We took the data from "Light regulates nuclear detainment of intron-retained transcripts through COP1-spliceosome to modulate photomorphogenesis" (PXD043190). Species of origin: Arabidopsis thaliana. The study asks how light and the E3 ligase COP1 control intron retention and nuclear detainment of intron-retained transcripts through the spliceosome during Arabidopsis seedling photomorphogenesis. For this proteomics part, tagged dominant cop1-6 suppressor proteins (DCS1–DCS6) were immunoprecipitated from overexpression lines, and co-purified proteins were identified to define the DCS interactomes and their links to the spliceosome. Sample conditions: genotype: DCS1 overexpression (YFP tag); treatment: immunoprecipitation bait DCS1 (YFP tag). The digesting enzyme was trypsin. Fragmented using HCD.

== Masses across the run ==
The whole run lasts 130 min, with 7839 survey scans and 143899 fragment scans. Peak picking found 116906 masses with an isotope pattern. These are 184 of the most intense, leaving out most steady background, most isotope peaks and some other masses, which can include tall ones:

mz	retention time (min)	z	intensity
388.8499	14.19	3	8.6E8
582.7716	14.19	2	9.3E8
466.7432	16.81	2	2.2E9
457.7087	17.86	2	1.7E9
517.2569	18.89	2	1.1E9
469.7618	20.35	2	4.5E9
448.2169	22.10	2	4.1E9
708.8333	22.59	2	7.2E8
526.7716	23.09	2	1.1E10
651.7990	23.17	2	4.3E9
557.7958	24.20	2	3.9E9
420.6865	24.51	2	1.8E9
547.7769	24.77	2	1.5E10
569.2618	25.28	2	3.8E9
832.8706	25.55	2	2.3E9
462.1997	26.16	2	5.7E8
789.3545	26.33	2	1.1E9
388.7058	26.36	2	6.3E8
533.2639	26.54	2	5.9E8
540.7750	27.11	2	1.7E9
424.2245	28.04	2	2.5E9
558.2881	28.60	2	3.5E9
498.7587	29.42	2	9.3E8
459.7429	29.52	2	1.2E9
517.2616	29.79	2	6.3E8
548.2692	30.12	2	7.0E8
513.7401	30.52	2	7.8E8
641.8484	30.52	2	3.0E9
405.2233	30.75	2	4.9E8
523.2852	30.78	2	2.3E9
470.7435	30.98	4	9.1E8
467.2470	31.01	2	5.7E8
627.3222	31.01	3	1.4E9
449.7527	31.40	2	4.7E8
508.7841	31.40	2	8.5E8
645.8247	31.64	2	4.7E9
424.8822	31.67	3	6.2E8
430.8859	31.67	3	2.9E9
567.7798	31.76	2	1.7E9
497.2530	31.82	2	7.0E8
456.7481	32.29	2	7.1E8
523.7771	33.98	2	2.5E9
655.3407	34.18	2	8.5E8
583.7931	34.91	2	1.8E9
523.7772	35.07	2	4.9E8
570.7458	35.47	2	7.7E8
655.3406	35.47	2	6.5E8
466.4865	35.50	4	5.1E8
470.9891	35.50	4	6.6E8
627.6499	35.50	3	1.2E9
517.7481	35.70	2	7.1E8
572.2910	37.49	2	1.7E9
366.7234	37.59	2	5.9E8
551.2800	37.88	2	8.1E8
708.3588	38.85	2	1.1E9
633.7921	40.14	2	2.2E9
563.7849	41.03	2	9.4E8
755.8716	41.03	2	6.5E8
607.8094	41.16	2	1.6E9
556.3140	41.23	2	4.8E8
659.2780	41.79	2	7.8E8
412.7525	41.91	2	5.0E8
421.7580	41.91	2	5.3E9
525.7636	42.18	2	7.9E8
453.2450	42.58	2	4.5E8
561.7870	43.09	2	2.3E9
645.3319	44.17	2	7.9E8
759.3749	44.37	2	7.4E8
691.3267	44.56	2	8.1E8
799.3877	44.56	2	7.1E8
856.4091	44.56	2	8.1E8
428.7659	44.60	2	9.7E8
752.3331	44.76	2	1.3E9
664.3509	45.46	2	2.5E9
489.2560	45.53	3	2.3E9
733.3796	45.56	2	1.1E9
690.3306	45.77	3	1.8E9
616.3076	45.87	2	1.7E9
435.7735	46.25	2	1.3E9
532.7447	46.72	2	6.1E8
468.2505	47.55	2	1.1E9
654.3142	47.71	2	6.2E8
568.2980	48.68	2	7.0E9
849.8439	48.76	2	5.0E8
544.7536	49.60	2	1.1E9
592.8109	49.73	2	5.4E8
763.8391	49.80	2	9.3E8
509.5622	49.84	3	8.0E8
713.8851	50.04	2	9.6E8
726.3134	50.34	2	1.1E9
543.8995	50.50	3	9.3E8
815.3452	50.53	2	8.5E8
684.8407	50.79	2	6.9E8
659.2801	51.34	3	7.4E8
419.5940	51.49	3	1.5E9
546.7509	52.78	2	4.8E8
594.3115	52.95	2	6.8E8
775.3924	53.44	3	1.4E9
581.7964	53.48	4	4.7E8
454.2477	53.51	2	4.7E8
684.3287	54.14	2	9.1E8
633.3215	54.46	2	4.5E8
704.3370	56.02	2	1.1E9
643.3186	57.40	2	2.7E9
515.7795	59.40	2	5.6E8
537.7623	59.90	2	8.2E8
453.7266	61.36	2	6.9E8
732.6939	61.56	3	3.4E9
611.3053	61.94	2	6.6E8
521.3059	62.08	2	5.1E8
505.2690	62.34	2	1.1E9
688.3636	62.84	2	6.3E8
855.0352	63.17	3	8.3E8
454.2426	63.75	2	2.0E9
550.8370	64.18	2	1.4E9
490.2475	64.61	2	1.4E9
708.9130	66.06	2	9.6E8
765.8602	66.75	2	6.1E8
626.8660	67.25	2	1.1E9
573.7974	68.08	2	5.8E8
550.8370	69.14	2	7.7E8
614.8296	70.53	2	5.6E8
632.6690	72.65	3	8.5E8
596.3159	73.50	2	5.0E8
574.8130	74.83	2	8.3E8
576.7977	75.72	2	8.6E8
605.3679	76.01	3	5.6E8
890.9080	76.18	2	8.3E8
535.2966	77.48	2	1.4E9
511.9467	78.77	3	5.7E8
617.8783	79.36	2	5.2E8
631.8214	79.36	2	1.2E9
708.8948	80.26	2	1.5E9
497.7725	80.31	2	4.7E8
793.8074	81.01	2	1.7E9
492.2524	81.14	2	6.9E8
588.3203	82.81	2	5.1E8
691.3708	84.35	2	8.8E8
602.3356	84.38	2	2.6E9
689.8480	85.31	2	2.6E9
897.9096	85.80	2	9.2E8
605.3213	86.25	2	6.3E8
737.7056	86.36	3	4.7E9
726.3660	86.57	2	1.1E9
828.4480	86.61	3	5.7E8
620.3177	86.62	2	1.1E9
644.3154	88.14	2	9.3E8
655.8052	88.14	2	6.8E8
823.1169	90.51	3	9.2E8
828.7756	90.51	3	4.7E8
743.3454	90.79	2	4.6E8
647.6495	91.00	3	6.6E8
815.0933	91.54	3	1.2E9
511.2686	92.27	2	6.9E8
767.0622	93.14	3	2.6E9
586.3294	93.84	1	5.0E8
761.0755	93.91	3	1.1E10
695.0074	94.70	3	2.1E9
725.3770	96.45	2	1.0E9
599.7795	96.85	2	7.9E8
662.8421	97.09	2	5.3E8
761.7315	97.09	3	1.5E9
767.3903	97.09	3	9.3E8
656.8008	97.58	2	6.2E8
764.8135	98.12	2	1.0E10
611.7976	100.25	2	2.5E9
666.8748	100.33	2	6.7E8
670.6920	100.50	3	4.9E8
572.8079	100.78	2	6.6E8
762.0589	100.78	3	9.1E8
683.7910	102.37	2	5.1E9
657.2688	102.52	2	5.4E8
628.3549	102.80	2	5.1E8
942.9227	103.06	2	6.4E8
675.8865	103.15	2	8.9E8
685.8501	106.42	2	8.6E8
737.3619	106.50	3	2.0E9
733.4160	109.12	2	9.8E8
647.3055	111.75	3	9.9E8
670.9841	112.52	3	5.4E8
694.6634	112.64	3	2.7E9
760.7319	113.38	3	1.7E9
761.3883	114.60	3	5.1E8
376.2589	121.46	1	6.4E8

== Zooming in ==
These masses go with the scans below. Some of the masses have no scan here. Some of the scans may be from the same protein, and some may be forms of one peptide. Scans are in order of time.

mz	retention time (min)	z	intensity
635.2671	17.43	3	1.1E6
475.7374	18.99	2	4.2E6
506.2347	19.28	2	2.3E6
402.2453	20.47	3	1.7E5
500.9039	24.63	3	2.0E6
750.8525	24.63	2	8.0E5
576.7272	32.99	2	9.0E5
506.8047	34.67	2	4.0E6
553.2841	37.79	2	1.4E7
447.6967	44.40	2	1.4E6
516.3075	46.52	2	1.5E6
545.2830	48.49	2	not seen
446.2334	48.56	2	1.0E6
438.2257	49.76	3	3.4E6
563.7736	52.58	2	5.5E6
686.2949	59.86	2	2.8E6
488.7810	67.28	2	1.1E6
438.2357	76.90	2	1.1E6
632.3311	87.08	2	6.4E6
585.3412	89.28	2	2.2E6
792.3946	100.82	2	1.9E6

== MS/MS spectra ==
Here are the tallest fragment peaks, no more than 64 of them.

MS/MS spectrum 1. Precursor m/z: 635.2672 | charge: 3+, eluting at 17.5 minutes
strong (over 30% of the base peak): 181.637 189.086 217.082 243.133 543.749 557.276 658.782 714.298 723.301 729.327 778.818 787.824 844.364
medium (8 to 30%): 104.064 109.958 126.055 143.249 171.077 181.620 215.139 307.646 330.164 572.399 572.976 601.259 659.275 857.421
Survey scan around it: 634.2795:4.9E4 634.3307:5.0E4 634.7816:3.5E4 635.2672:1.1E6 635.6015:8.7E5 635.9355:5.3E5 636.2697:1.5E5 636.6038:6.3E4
Matches:
1) SELEEDDNDKGDGNNPR: 0.99
Fragment ions:
844.364: y15^2
217.082: b2
787.824: y14^2
189.086: a2
723.301: y13^2
778.818: y14-18^2
729.327: y7
557.276: y5
658.782: y12^2
714.298: y13-18^2
543.749: y10^2
243.133: int. EL
857.421: y8
330.164: b3
215.139: int. EL-28
601.259: y11^2

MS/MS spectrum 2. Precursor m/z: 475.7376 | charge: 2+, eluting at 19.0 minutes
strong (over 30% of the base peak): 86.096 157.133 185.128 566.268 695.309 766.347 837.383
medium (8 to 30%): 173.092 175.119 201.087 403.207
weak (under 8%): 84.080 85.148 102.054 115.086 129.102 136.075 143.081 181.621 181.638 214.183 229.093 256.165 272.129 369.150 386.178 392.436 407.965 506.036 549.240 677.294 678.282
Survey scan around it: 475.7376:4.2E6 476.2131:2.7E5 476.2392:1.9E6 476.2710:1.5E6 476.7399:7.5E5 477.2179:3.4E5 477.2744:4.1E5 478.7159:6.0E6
Matches:
1) LAAEYNNR: 0.99
Fragment ions:
766.347: y6
86.096: L/I immonium
157.133: a2
566.268: y4
185.128: b2
837.383: y7
695.309: y5
403.207: y3
173.092: int. AE-28
175.119: y1
201.087: int. AE
136.075: Y immonium
677.294: y5-18
386.178: y3-17
549.240: y4-17
143.081: int. AA
256.165: b3
678.282: y5-17
115.086: int. AA-28
102.054: E immonium
229.093: int. NN

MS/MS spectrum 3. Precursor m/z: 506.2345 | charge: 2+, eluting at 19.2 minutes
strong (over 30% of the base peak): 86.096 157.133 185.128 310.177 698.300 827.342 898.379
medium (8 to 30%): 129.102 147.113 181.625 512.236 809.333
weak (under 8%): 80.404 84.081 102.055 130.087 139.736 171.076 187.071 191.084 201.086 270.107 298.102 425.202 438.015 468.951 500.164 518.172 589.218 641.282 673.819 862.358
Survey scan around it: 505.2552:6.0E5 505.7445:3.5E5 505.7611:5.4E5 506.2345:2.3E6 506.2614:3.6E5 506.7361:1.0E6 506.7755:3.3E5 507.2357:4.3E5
Matches:
1) LAEGESDYK: 0.99
Fragment ions:
86.096: L/I immonium
157.133: a2
827.342: y7
698.300: y6
185.128: b2
310.177: y2
898.379: y8
512.236: y4
809.333: y7-18
147.113: y1
129.102: y1-18
425.202: y3
102.055: E immonium
187.071: int. EG
84.081: K-17 immonium
201.086: int. AE
641.282: y5
130.087: y1-17

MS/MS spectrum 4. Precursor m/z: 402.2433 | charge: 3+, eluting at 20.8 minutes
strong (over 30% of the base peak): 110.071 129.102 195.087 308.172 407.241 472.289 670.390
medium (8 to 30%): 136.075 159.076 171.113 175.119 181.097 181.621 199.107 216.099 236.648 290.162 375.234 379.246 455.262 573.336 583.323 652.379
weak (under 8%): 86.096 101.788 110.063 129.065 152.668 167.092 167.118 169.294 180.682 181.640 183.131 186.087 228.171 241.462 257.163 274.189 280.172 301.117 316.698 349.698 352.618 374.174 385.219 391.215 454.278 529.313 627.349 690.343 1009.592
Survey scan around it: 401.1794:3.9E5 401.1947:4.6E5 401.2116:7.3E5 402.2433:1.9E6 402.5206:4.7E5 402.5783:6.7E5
Matches:
1) HGLVKPTPTVR: 0.99
Fragment ions:
472.289: y4
308.172: b3
110.071: H immonium
670.390: y6
195.087: b2
407.241: b4
175.119: y1
573.336: y5
290.162: b3-18
171.113: int. GL
652.379: y6-18
236.648: y4^2
181.097: int. PT-18
379.246: a4
455.262: y4-17
199.107: int. PT
375.234: y3
316.698: b6^2
86.096: L/I immonium
454.278: y4-18
228.171: int. VK
257.163: y2-17
274.189: y2
167.092: a2

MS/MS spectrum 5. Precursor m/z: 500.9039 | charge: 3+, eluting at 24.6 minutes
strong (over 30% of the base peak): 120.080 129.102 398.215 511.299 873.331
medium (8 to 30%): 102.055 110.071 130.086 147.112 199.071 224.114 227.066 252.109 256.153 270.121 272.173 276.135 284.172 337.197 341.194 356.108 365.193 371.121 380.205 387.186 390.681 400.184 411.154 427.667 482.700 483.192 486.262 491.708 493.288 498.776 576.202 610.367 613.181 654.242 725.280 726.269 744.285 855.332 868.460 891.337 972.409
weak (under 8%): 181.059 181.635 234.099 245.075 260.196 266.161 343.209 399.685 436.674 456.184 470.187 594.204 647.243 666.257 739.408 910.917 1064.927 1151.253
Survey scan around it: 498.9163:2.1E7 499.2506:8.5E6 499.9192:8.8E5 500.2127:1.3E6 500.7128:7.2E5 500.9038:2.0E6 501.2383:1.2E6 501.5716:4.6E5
Matches:
1) EDEMKEEVIGGHK: 0.99
Fragment ions:
398.215: y4
511.299: y5
873.331: b7-18
129.102: y1-18
147.112: y1
252.109: int. GGH
744.285: b6-18
102.055: a1
972.409: b8-18
868.460: y8
256.153: y5^2
284.172: y2
380.205: y4-18
610.367: y6
365.193: int. IGGH
227.066: b2-18
130.086: y1-17
110.071: H immonium
891.337: b7
356.108: b3-18
341.194: y3
498.776: y9^2
387.186: int. KEE
739.408: y7
245.075: b2
266.161: y2-18

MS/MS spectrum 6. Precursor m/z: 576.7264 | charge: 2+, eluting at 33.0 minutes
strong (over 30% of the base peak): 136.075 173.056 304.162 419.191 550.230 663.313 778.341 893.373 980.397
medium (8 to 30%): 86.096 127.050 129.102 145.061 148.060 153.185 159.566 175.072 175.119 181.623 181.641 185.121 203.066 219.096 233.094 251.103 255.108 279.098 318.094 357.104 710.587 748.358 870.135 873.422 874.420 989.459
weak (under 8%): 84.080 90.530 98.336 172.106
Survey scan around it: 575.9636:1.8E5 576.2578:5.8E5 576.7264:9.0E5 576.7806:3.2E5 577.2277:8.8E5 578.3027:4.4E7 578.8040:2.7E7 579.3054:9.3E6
Matches:
1) GDSDDIMDER: 0.99
Fragment ions:
550.230: y4
304.162: y2
778.341: y6
663.313: y5
893.373: y7
419.191: y3
173.056: b2
980.397: y8
318.094: int. DSD
203.066: int. DS
175.119: y1
357.104: b4-18
175.072: int. DS-28
145.061: a2
86.096: L/I immonium

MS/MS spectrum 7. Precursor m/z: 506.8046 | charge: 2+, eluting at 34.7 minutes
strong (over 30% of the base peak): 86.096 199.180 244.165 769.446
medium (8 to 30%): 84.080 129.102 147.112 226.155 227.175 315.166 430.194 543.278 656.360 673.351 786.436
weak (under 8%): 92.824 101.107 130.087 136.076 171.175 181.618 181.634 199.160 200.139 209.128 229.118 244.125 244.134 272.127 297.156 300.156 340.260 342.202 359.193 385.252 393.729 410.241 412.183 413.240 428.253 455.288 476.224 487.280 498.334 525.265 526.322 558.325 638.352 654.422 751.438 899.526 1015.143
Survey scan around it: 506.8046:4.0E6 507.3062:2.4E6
Matches:
1) LLLDAKDPK: 0.99
Fragment ions:
244.165: y2
769.446: b7
199.180: a2
86.096: L/I immonium
786.436: y7
227.175: b2
129.102: y1-18
430.194: int. DAKD
226.155: y2-18
147.112: y1
84.080: K-17 immonium
673.351: y6
315.166: int. DAK
751.438: b7-18
558.325: y5
413.240: int. LLDA
899.526: y8
428.253: int. LDAK
455.288: b4
526.322: b5
101.107: K immonium
300.156: int. LDA
229.118: int. LD
200.139: int. AK
130.087: y1-17
654.422: b6
342.202: int. LLD
359.193: y3
340.260: b3

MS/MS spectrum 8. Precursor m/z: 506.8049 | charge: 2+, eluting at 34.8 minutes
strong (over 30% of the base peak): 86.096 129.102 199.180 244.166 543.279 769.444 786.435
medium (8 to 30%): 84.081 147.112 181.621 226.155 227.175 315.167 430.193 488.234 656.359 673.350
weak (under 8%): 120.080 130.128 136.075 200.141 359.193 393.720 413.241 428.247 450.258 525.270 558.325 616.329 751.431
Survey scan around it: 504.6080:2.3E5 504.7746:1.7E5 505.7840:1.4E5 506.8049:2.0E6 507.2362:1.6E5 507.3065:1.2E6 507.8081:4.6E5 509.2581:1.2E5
The same precursor as scan 7 and at about the same time. The peaks in common include scan 7's b2, b7, y1, y2, y3, y5, y6 and y7.
Matches:
1) LLLDAKDPK: 0.99
Fragment ions:
244.166: y2
86.096: L/I immonium
199.180: a2
786.435: y7
769.444: b7
129.102: y1-18
227.175: b2
147.112: y1
226.155: y2-18
430.193: int. DAKD
673.350: y6
315.167: int. DAK
84.081: K-17 immonium
450.258: y8^2
751.431: b7-18
413.241: int. LLDA
558.325: y5
393.720: y7^2
200.141: int. AK
359.193: y3
428.247: int. LDAK

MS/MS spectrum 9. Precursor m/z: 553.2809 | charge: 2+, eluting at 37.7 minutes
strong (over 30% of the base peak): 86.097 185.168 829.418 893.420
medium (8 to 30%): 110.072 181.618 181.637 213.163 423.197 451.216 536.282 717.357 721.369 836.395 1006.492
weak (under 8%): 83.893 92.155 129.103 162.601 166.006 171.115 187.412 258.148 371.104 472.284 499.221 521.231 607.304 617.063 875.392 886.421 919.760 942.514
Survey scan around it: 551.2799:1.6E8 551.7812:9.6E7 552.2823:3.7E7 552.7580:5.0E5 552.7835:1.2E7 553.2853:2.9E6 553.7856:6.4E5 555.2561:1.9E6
Matches:
1) VLGDNALM[+15.9949]EK: 0.99
Fragment ions:
185.168: a2
893.420: y8
829.418: y8-64
86.097: L/I immonium
213.163: b2
423.197: y3
721.369: y6
536.282: y4
1006.492: y9
836.395: y7
472.284: y4-64
875.392: y8-18
129.103: y1-18
171.115: int. LG
258.148: y2-18

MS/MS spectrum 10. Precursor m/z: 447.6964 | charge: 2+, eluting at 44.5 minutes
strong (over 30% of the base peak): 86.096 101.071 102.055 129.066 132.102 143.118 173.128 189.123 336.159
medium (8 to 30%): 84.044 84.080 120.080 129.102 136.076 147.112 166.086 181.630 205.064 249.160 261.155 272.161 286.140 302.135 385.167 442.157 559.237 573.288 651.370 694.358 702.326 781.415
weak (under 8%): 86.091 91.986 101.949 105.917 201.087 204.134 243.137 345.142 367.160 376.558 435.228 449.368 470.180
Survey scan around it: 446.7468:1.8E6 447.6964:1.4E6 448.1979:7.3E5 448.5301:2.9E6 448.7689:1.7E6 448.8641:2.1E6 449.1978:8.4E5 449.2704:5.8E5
Matches:
1) GAESDVM[+15.9949]GL: 0.99
Fragment ions:
86.096: L/I immonium
101.071: a2
129.066: b2
189.123: y2
102.055: E immonium
336.159: y3
132.102: y1
272.161: y3-64
84.044: E-18 immonium
205.064: int. M[+15.9949]G
302.135: int. SDV
573.288: y6-64
442.157: b5-18
559.237: b6
702.326: y7-64
345.142: b4
435.228: y4
201.087: int. AE

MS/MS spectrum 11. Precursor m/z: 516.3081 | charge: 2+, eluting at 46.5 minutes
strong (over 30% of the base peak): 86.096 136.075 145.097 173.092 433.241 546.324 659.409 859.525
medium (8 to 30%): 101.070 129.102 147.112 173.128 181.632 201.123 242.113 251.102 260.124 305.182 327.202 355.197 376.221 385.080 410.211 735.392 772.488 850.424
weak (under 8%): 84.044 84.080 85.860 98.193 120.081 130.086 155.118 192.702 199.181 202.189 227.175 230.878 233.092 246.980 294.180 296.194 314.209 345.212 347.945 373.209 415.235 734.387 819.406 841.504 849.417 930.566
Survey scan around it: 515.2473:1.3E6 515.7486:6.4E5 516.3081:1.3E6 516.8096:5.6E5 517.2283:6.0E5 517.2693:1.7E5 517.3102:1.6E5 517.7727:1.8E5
Matches:
1) TASIILGAGTK: 0.99
Fragment ions:
145.097: a2
659.409: y7
859.525: y9
546.324: y6
173.092: b2
433.241: y5
86.096: L/I immonium
242.113: b3-18
260.124: b3
173.128: int. SI-28
772.488: y8
305.182: y3
355.197: b4-18
129.102: y1-18
147.112: y1
201.123: int. SI
376.221: y4
930.566: y10
345.212: a4
314.209: int. SII
84.080: K-17 immonium
373.209: b4
199.181: int. II-28
227.175: int. II
130.086: y1-17
415.235: y5-18

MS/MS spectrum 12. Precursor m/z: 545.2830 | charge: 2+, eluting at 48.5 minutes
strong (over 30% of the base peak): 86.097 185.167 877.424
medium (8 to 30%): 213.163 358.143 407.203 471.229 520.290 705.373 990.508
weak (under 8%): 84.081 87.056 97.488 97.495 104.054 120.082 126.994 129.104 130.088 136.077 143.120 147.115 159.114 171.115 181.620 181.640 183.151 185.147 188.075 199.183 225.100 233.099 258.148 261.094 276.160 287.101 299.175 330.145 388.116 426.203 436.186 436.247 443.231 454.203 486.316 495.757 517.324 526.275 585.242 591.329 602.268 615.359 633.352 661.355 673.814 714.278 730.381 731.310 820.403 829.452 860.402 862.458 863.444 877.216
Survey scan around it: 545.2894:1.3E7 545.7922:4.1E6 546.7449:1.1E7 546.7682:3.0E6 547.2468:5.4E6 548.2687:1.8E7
Against scan 9, the neutral mass is about 16.00 Da lighter. Recurring here: scan 9's b2. Moved by the same mass: scan 9's y3 to 407.203, y4 to 520.290, y6 to 705.373, y7 to 820.403, y8 to 877.424.
Matches:
1) VLGDNALMEK: 0.99
Fragment ions:
877.424: y8
185.167: a2
86.097: L/I immonium
990.508: y9
213.163: b2
407.203: y3
705.373: y6
358.143: int. GDNA
520.290: y4
591.329: y5
147.115: y1
820.403: y7
276.160: y2
495.757: y9^2
129.104: y1-18
233.099: int. ME-28
261.094: int. ME
258.148: y2-18
130.088: y1-17
860.402: y8-17
104.054: M immonium
299.175: int. NAL
171.115: int. LG
287.101: int. GDN
143.120: int. LG-28
84.081: K-17 immonium
87.056: N immonium

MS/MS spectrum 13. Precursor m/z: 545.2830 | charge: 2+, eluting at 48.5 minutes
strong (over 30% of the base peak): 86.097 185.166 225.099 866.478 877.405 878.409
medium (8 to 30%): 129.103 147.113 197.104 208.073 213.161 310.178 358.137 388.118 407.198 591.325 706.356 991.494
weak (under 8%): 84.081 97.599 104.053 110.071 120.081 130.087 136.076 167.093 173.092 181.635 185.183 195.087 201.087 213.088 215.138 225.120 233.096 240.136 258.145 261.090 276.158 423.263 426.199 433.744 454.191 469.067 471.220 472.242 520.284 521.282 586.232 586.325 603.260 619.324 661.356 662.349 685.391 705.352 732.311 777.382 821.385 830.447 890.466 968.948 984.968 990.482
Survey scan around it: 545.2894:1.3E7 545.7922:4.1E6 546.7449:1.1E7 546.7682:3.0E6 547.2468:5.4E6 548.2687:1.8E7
The same precursor as scan 12 and at about the same time. The peaks in common include scan 12's b2, y1, y2, y3, y4, y5 and y8.
Matches:
1) VLGDNALMEK: 0.99
Fragment ions:
185.166: a2
86.097: L/I immonium
877.405: y8
213.161: b2
407.198: y3
147.113: y1
129.103: y1-18
591.325: y5
358.137: int. GDNA
130.087: y1-17
84.081: K-17 immonium
705.352: y6
990.482: y9
104.053: M immonium
520.284: y4
276.158: y2
258.145: y2-18

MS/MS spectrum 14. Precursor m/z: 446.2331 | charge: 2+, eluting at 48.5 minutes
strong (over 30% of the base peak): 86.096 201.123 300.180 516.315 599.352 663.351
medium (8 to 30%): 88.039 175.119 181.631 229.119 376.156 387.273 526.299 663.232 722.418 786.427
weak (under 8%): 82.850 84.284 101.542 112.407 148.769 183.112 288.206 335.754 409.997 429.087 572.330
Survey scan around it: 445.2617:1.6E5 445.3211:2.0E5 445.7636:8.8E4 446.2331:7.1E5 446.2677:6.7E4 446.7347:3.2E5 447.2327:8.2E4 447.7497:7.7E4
Matches:
1) DIM[+15.9949]EVLR: 0.99
Fragment ions:
201.123: a2
599.352: y5-64
663.351: y5
516.315: y4
86.096: L/I immonium
175.119: y1
88.039: a1
387.273: y3
229.119: b2
376.156: b3
288.206: y2

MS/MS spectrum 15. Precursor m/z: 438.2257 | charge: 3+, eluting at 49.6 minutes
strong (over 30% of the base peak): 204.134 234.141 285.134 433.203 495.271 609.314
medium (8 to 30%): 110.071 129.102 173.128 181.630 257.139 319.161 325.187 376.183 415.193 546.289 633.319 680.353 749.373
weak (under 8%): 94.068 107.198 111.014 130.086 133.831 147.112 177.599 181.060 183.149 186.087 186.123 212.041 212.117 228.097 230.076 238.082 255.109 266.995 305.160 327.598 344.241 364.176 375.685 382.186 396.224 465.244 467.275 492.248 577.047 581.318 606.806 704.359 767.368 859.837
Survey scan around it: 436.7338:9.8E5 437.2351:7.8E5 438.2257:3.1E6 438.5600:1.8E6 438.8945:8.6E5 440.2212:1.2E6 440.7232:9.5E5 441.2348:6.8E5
Matches: unassigned

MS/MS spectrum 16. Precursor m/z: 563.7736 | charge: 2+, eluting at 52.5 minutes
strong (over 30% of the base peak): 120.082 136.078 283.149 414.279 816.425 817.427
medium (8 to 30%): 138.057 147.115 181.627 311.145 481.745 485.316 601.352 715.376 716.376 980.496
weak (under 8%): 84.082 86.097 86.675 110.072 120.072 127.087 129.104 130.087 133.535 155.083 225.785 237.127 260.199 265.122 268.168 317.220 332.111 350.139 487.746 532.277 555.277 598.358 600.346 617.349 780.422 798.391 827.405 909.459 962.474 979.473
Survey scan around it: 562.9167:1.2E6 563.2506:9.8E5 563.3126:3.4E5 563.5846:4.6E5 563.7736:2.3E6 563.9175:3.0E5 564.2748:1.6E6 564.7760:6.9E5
Matches:
1) FYTDDAPGLK: 0.99
Fragment ions:
120.082: F immonium
136.078: Y immonium
283.149: a2
414.279: y4
816.425: y8
485.316: y5
715.376: y7
311.145: b2
147.115: y1
155.083: int. PG
86.097: L/I immonium
600.346: y6
129.104: y1-18
555.277: precursor-17^2
260.199: y2
130.087: y1-17
962.474: y9-17
317.220: y3
268.168: int. PGL
84.082: K-17 immonium
237.127: int. YT-28
127.087: int. PG-28
265.122: int. YT

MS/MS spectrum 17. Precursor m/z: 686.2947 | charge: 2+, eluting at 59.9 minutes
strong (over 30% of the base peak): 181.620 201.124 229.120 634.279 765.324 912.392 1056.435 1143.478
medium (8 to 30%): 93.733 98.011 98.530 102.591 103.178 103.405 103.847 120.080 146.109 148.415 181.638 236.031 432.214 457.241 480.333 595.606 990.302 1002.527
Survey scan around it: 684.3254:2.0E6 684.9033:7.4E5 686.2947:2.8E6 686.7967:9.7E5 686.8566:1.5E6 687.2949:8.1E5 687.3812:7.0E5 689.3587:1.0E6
Matches:
1) DLSGSFMSDEQR: 0.99
Fragment ions:
201.124: a2
765.324: y6
1143.478: y10
912.392: y7
634.279: y5
229.120: b2
1056.435: y9
120.080: F immonium

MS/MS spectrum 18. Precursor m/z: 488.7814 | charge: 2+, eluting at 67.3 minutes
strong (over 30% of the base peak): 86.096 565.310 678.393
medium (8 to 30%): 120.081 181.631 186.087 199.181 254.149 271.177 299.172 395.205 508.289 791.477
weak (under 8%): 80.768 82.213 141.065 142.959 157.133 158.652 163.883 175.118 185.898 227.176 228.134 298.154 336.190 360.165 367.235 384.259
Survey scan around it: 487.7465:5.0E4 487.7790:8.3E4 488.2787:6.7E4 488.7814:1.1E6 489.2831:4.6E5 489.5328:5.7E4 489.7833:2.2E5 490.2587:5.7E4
Matches:
1) GGALLGIGYR: 0.99
Fragment ions:
565.310: y5
678.393: y6
86.096: L/I immonium
186.087: b3
271.177: a4
299.172: b4
395.205: y3
791.477: y7
508.289: y4
199.181: int. LL-28
175.118: y1
228.134: int. GIG
227.176: int. LL

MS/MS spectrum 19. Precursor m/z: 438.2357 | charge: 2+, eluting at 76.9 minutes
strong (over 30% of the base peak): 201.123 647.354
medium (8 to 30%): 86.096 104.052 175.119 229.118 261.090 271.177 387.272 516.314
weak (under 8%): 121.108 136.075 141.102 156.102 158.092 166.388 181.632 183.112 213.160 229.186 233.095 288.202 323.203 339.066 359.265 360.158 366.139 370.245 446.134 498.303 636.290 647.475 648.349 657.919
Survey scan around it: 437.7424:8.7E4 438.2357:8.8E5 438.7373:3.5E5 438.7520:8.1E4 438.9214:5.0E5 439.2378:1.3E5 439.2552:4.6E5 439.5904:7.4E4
Compared with scan 14, the neutral mass is about 15.99 Da lighter. The peaks in common include scan 14's b2, y1, y2, y3 and y4. Shifted by that mass: scan 14's b3 to 360.158, y5 to 647.354.
Matches:
1) DIMEVLR: 0.98
Fragment ions:
201.123: a2
647.354: y5
516.314: y4
86.096: L/I immonium
387.272: y3
175.119: y1
261.090: int. ME
229.118: b2
104.052: M immonium
271.177: y2-17
360.158: b3
158.092: y1-17
233.095: int. ME-28
498.303: y4-18
370.245: y3-17
288.202: y2
213.160: int. VL

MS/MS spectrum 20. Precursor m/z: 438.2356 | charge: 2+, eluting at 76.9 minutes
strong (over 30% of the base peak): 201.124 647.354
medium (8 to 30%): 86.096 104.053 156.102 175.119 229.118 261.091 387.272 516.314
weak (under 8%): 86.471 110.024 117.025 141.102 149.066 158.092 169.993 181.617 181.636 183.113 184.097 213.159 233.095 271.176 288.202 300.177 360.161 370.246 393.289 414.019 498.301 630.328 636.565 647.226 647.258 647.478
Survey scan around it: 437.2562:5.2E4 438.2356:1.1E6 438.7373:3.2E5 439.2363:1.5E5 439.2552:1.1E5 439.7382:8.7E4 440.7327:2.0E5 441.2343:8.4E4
Same precursor as scan 19 and at about the same time. The peaks in common include that scan's b2, b3, y1, y2, y3, y4 and y5.
Matches:
1) DIMEVLR: 0.99
Fragment ions:
201.124: a2
647.354: y5
516.314: y4
387.272: y3
86.096: L/I immonium
175.119: y1
229.118: b2
104.053: M immonium
261.091: int. ME
360.161: b3
271.176: y2-17
498.301: y4-18
233.095: int. ME-28
370.246: y3-17
288.202: y2
630.328: y5-17
213.159: int. VL
158.092: y1-17

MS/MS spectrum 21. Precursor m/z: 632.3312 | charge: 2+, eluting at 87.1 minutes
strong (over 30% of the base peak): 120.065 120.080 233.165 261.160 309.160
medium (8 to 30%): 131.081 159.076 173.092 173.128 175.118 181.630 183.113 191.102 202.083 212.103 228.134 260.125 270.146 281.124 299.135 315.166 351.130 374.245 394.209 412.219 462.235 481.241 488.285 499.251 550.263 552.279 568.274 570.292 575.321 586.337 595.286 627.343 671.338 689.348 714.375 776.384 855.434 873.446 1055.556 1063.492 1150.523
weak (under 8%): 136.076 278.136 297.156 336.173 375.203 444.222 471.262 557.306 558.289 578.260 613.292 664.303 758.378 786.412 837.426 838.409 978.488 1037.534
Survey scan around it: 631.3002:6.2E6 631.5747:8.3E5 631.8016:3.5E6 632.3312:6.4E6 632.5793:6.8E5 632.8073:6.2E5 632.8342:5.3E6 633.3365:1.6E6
Matches:
1) LFINSPGGSLSAT: 0.99
Fragment ions:
261.160: b2
233.165: a2
120.065: y1
120.080: F immonium
689.348: y8
260.125: y3-18
191.102: y2
173.092: y2-18
671.338: y8-18
855.434: b9-18
575.321: b5
315.166: int. INS
873.446: b9
159.076: int. SA
499.251: int. PGGSLS
299.135: int. NSP
1055.556: b11-18
462.235: int. FINS
228.134: int. IN
202.083: int. NS
131.081: int. SA-28
281.124: int. NSP-18
412.219: int. INSP
488.285: b4
212.103: int. PGG
374.245: b3
776.384: y9
471.262: b4-17
278.136: y3
375.203: int. FIN
558.289: b5-17
297.156: int. INS-18
557.306: b5-18
758.378: y9-18
786.412: b8

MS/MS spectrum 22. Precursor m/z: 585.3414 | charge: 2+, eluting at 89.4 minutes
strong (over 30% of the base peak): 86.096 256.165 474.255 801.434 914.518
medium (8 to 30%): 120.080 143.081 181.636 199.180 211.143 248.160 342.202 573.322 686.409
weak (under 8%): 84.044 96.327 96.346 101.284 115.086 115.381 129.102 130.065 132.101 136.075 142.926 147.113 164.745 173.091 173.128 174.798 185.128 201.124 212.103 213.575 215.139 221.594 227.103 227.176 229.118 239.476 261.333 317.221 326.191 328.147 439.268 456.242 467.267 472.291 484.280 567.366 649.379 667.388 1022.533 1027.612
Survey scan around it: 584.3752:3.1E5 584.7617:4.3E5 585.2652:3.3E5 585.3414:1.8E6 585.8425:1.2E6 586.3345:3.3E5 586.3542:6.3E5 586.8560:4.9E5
Matches:
1) AALLDLVPETK: 0.99
Fragment ions:
474.255: y4
801.434: y7
256.165: b3
86.096: L/I immonium
914.518: y8
248.160: y2
199.180: int. LL-28
686.409: y6
143.081: b2
573.322: y5
342.202: int. LLD
227.176: int. LL
115.086: a2
456.242: y4-18
484.280: b5
1027.612: y9
227.103: int. PE
185.128: int. AL
201.124: int. LD-28
229.118: int. LD
147.113: y1
129.102: y1-18
84.044: E-18 immonium

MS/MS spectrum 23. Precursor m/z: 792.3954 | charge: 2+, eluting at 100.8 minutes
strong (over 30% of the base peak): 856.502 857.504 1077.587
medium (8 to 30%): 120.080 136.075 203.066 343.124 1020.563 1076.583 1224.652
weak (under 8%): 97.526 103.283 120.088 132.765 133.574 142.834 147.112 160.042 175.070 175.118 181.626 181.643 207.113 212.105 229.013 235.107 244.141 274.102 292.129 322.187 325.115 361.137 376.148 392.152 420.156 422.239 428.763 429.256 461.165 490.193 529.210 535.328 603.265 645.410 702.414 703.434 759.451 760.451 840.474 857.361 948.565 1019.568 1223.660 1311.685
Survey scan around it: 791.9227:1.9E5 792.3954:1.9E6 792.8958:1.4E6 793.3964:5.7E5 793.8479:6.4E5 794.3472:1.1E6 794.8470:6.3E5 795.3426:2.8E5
Matches:
1) SDASFGYPGGPLLFR: 0.99
Fragment ions:
856.502: y8
1076.583: y10
120.080: F immonium
343.124: b4-18
136.075: Y immonium
203.066: b2
274.102: b3
175.118: y1
292.129: int. SFG
1019.568: y9
361.137: b4
422.239: int. PGGPL
1223.660: y11
645.410: y5
322.187: y2
490.193: b5-18
759.451: y7
428.763: y8^2
175.070: a2

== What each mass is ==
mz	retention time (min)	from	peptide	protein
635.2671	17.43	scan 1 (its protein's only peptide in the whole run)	SELEEDDNDKGDGNNPR	Bms1-type G domain-containing protein (A0A178WK84) (rests on one peptide)
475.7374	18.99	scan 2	LAAEYNNR	WCRKC1
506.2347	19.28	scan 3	LAEGESDYK	TWD40-2
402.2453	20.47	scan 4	HGLVKPTPTVR	ABCF3
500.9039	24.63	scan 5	EDEMKEEVIGGHK	WCRKC1
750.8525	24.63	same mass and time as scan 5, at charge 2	EDEMKEEVIGGHK	WCRKC1
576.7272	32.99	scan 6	GDSDDIMDER	TWD40-2
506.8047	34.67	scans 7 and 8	LLLDAKDPK	CLPP4
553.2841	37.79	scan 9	VLGDNALM[+15.9949]EK	TWD40-2
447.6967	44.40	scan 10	GAESDVM[+15.9949]GL	CLPP4
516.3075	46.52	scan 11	TASIILGAGTK	CLPP4
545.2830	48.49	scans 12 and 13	VLGDNALMEK	TWD40-2
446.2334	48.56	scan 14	DIM[+15.9949]EVLR	hypothetical protein (A0A654FDQ5)
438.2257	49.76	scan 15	unlabelled	-
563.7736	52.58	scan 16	FYTDDAPGLK	At2g45070
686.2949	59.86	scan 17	DLSGSFMSDEQR	hypothetical protein (A0A654FDQ5)
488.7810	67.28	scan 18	GGALLGIGYR	TWD40-2
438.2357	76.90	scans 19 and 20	DIMEVLR	hypothetical protein (A0A654FDQ5)
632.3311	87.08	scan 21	LFINSPGGSLSAT	CLPP4
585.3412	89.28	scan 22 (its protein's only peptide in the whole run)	AALLDLVPETK	LCY1 (rests on one peptide)
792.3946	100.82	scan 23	SDASFGYPGGPLLFR	ABCF3

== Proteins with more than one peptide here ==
- Scans 2 and 5: 2 peptides of Thioredoxin-like 3-1, chloroplastic (WCRKC1, Q9FG36). These scans cover residues 143-150 and 182-194 of its 210 residues.
- Scans 3, 6, 9, 12, 13 and 18: 4 peptides of Transducin/WD40 repeat-like superfamily protein (TWD40-2, F4KIH8). These scans cover residues 67-75, 606-615, 831-840 and 1091-1100 of its 1377 residues.
- Scans 4 and 23: 2 peptides of ABC transporter F family member 3 (ABCF3, Q8H0V6). These scans cover residues 80-90 and 507-521 of its 715 residues.
- Scans 7, 8, 10, 11 and 21: 4 peptides of ATP-dependent Clp protease proteolytic subunit 4, chloroplastic (CLPP4, Q94B60). These scans cover residues 75-83, 109-117, 122-134 and 159-169 of its 292 residues.
- Scans 14, 17, 19 and 20: 2 peptides of hypothetical protein (At3g18430, A0A654FDQ5). These scans cover residues 115-133 of its 175 residues.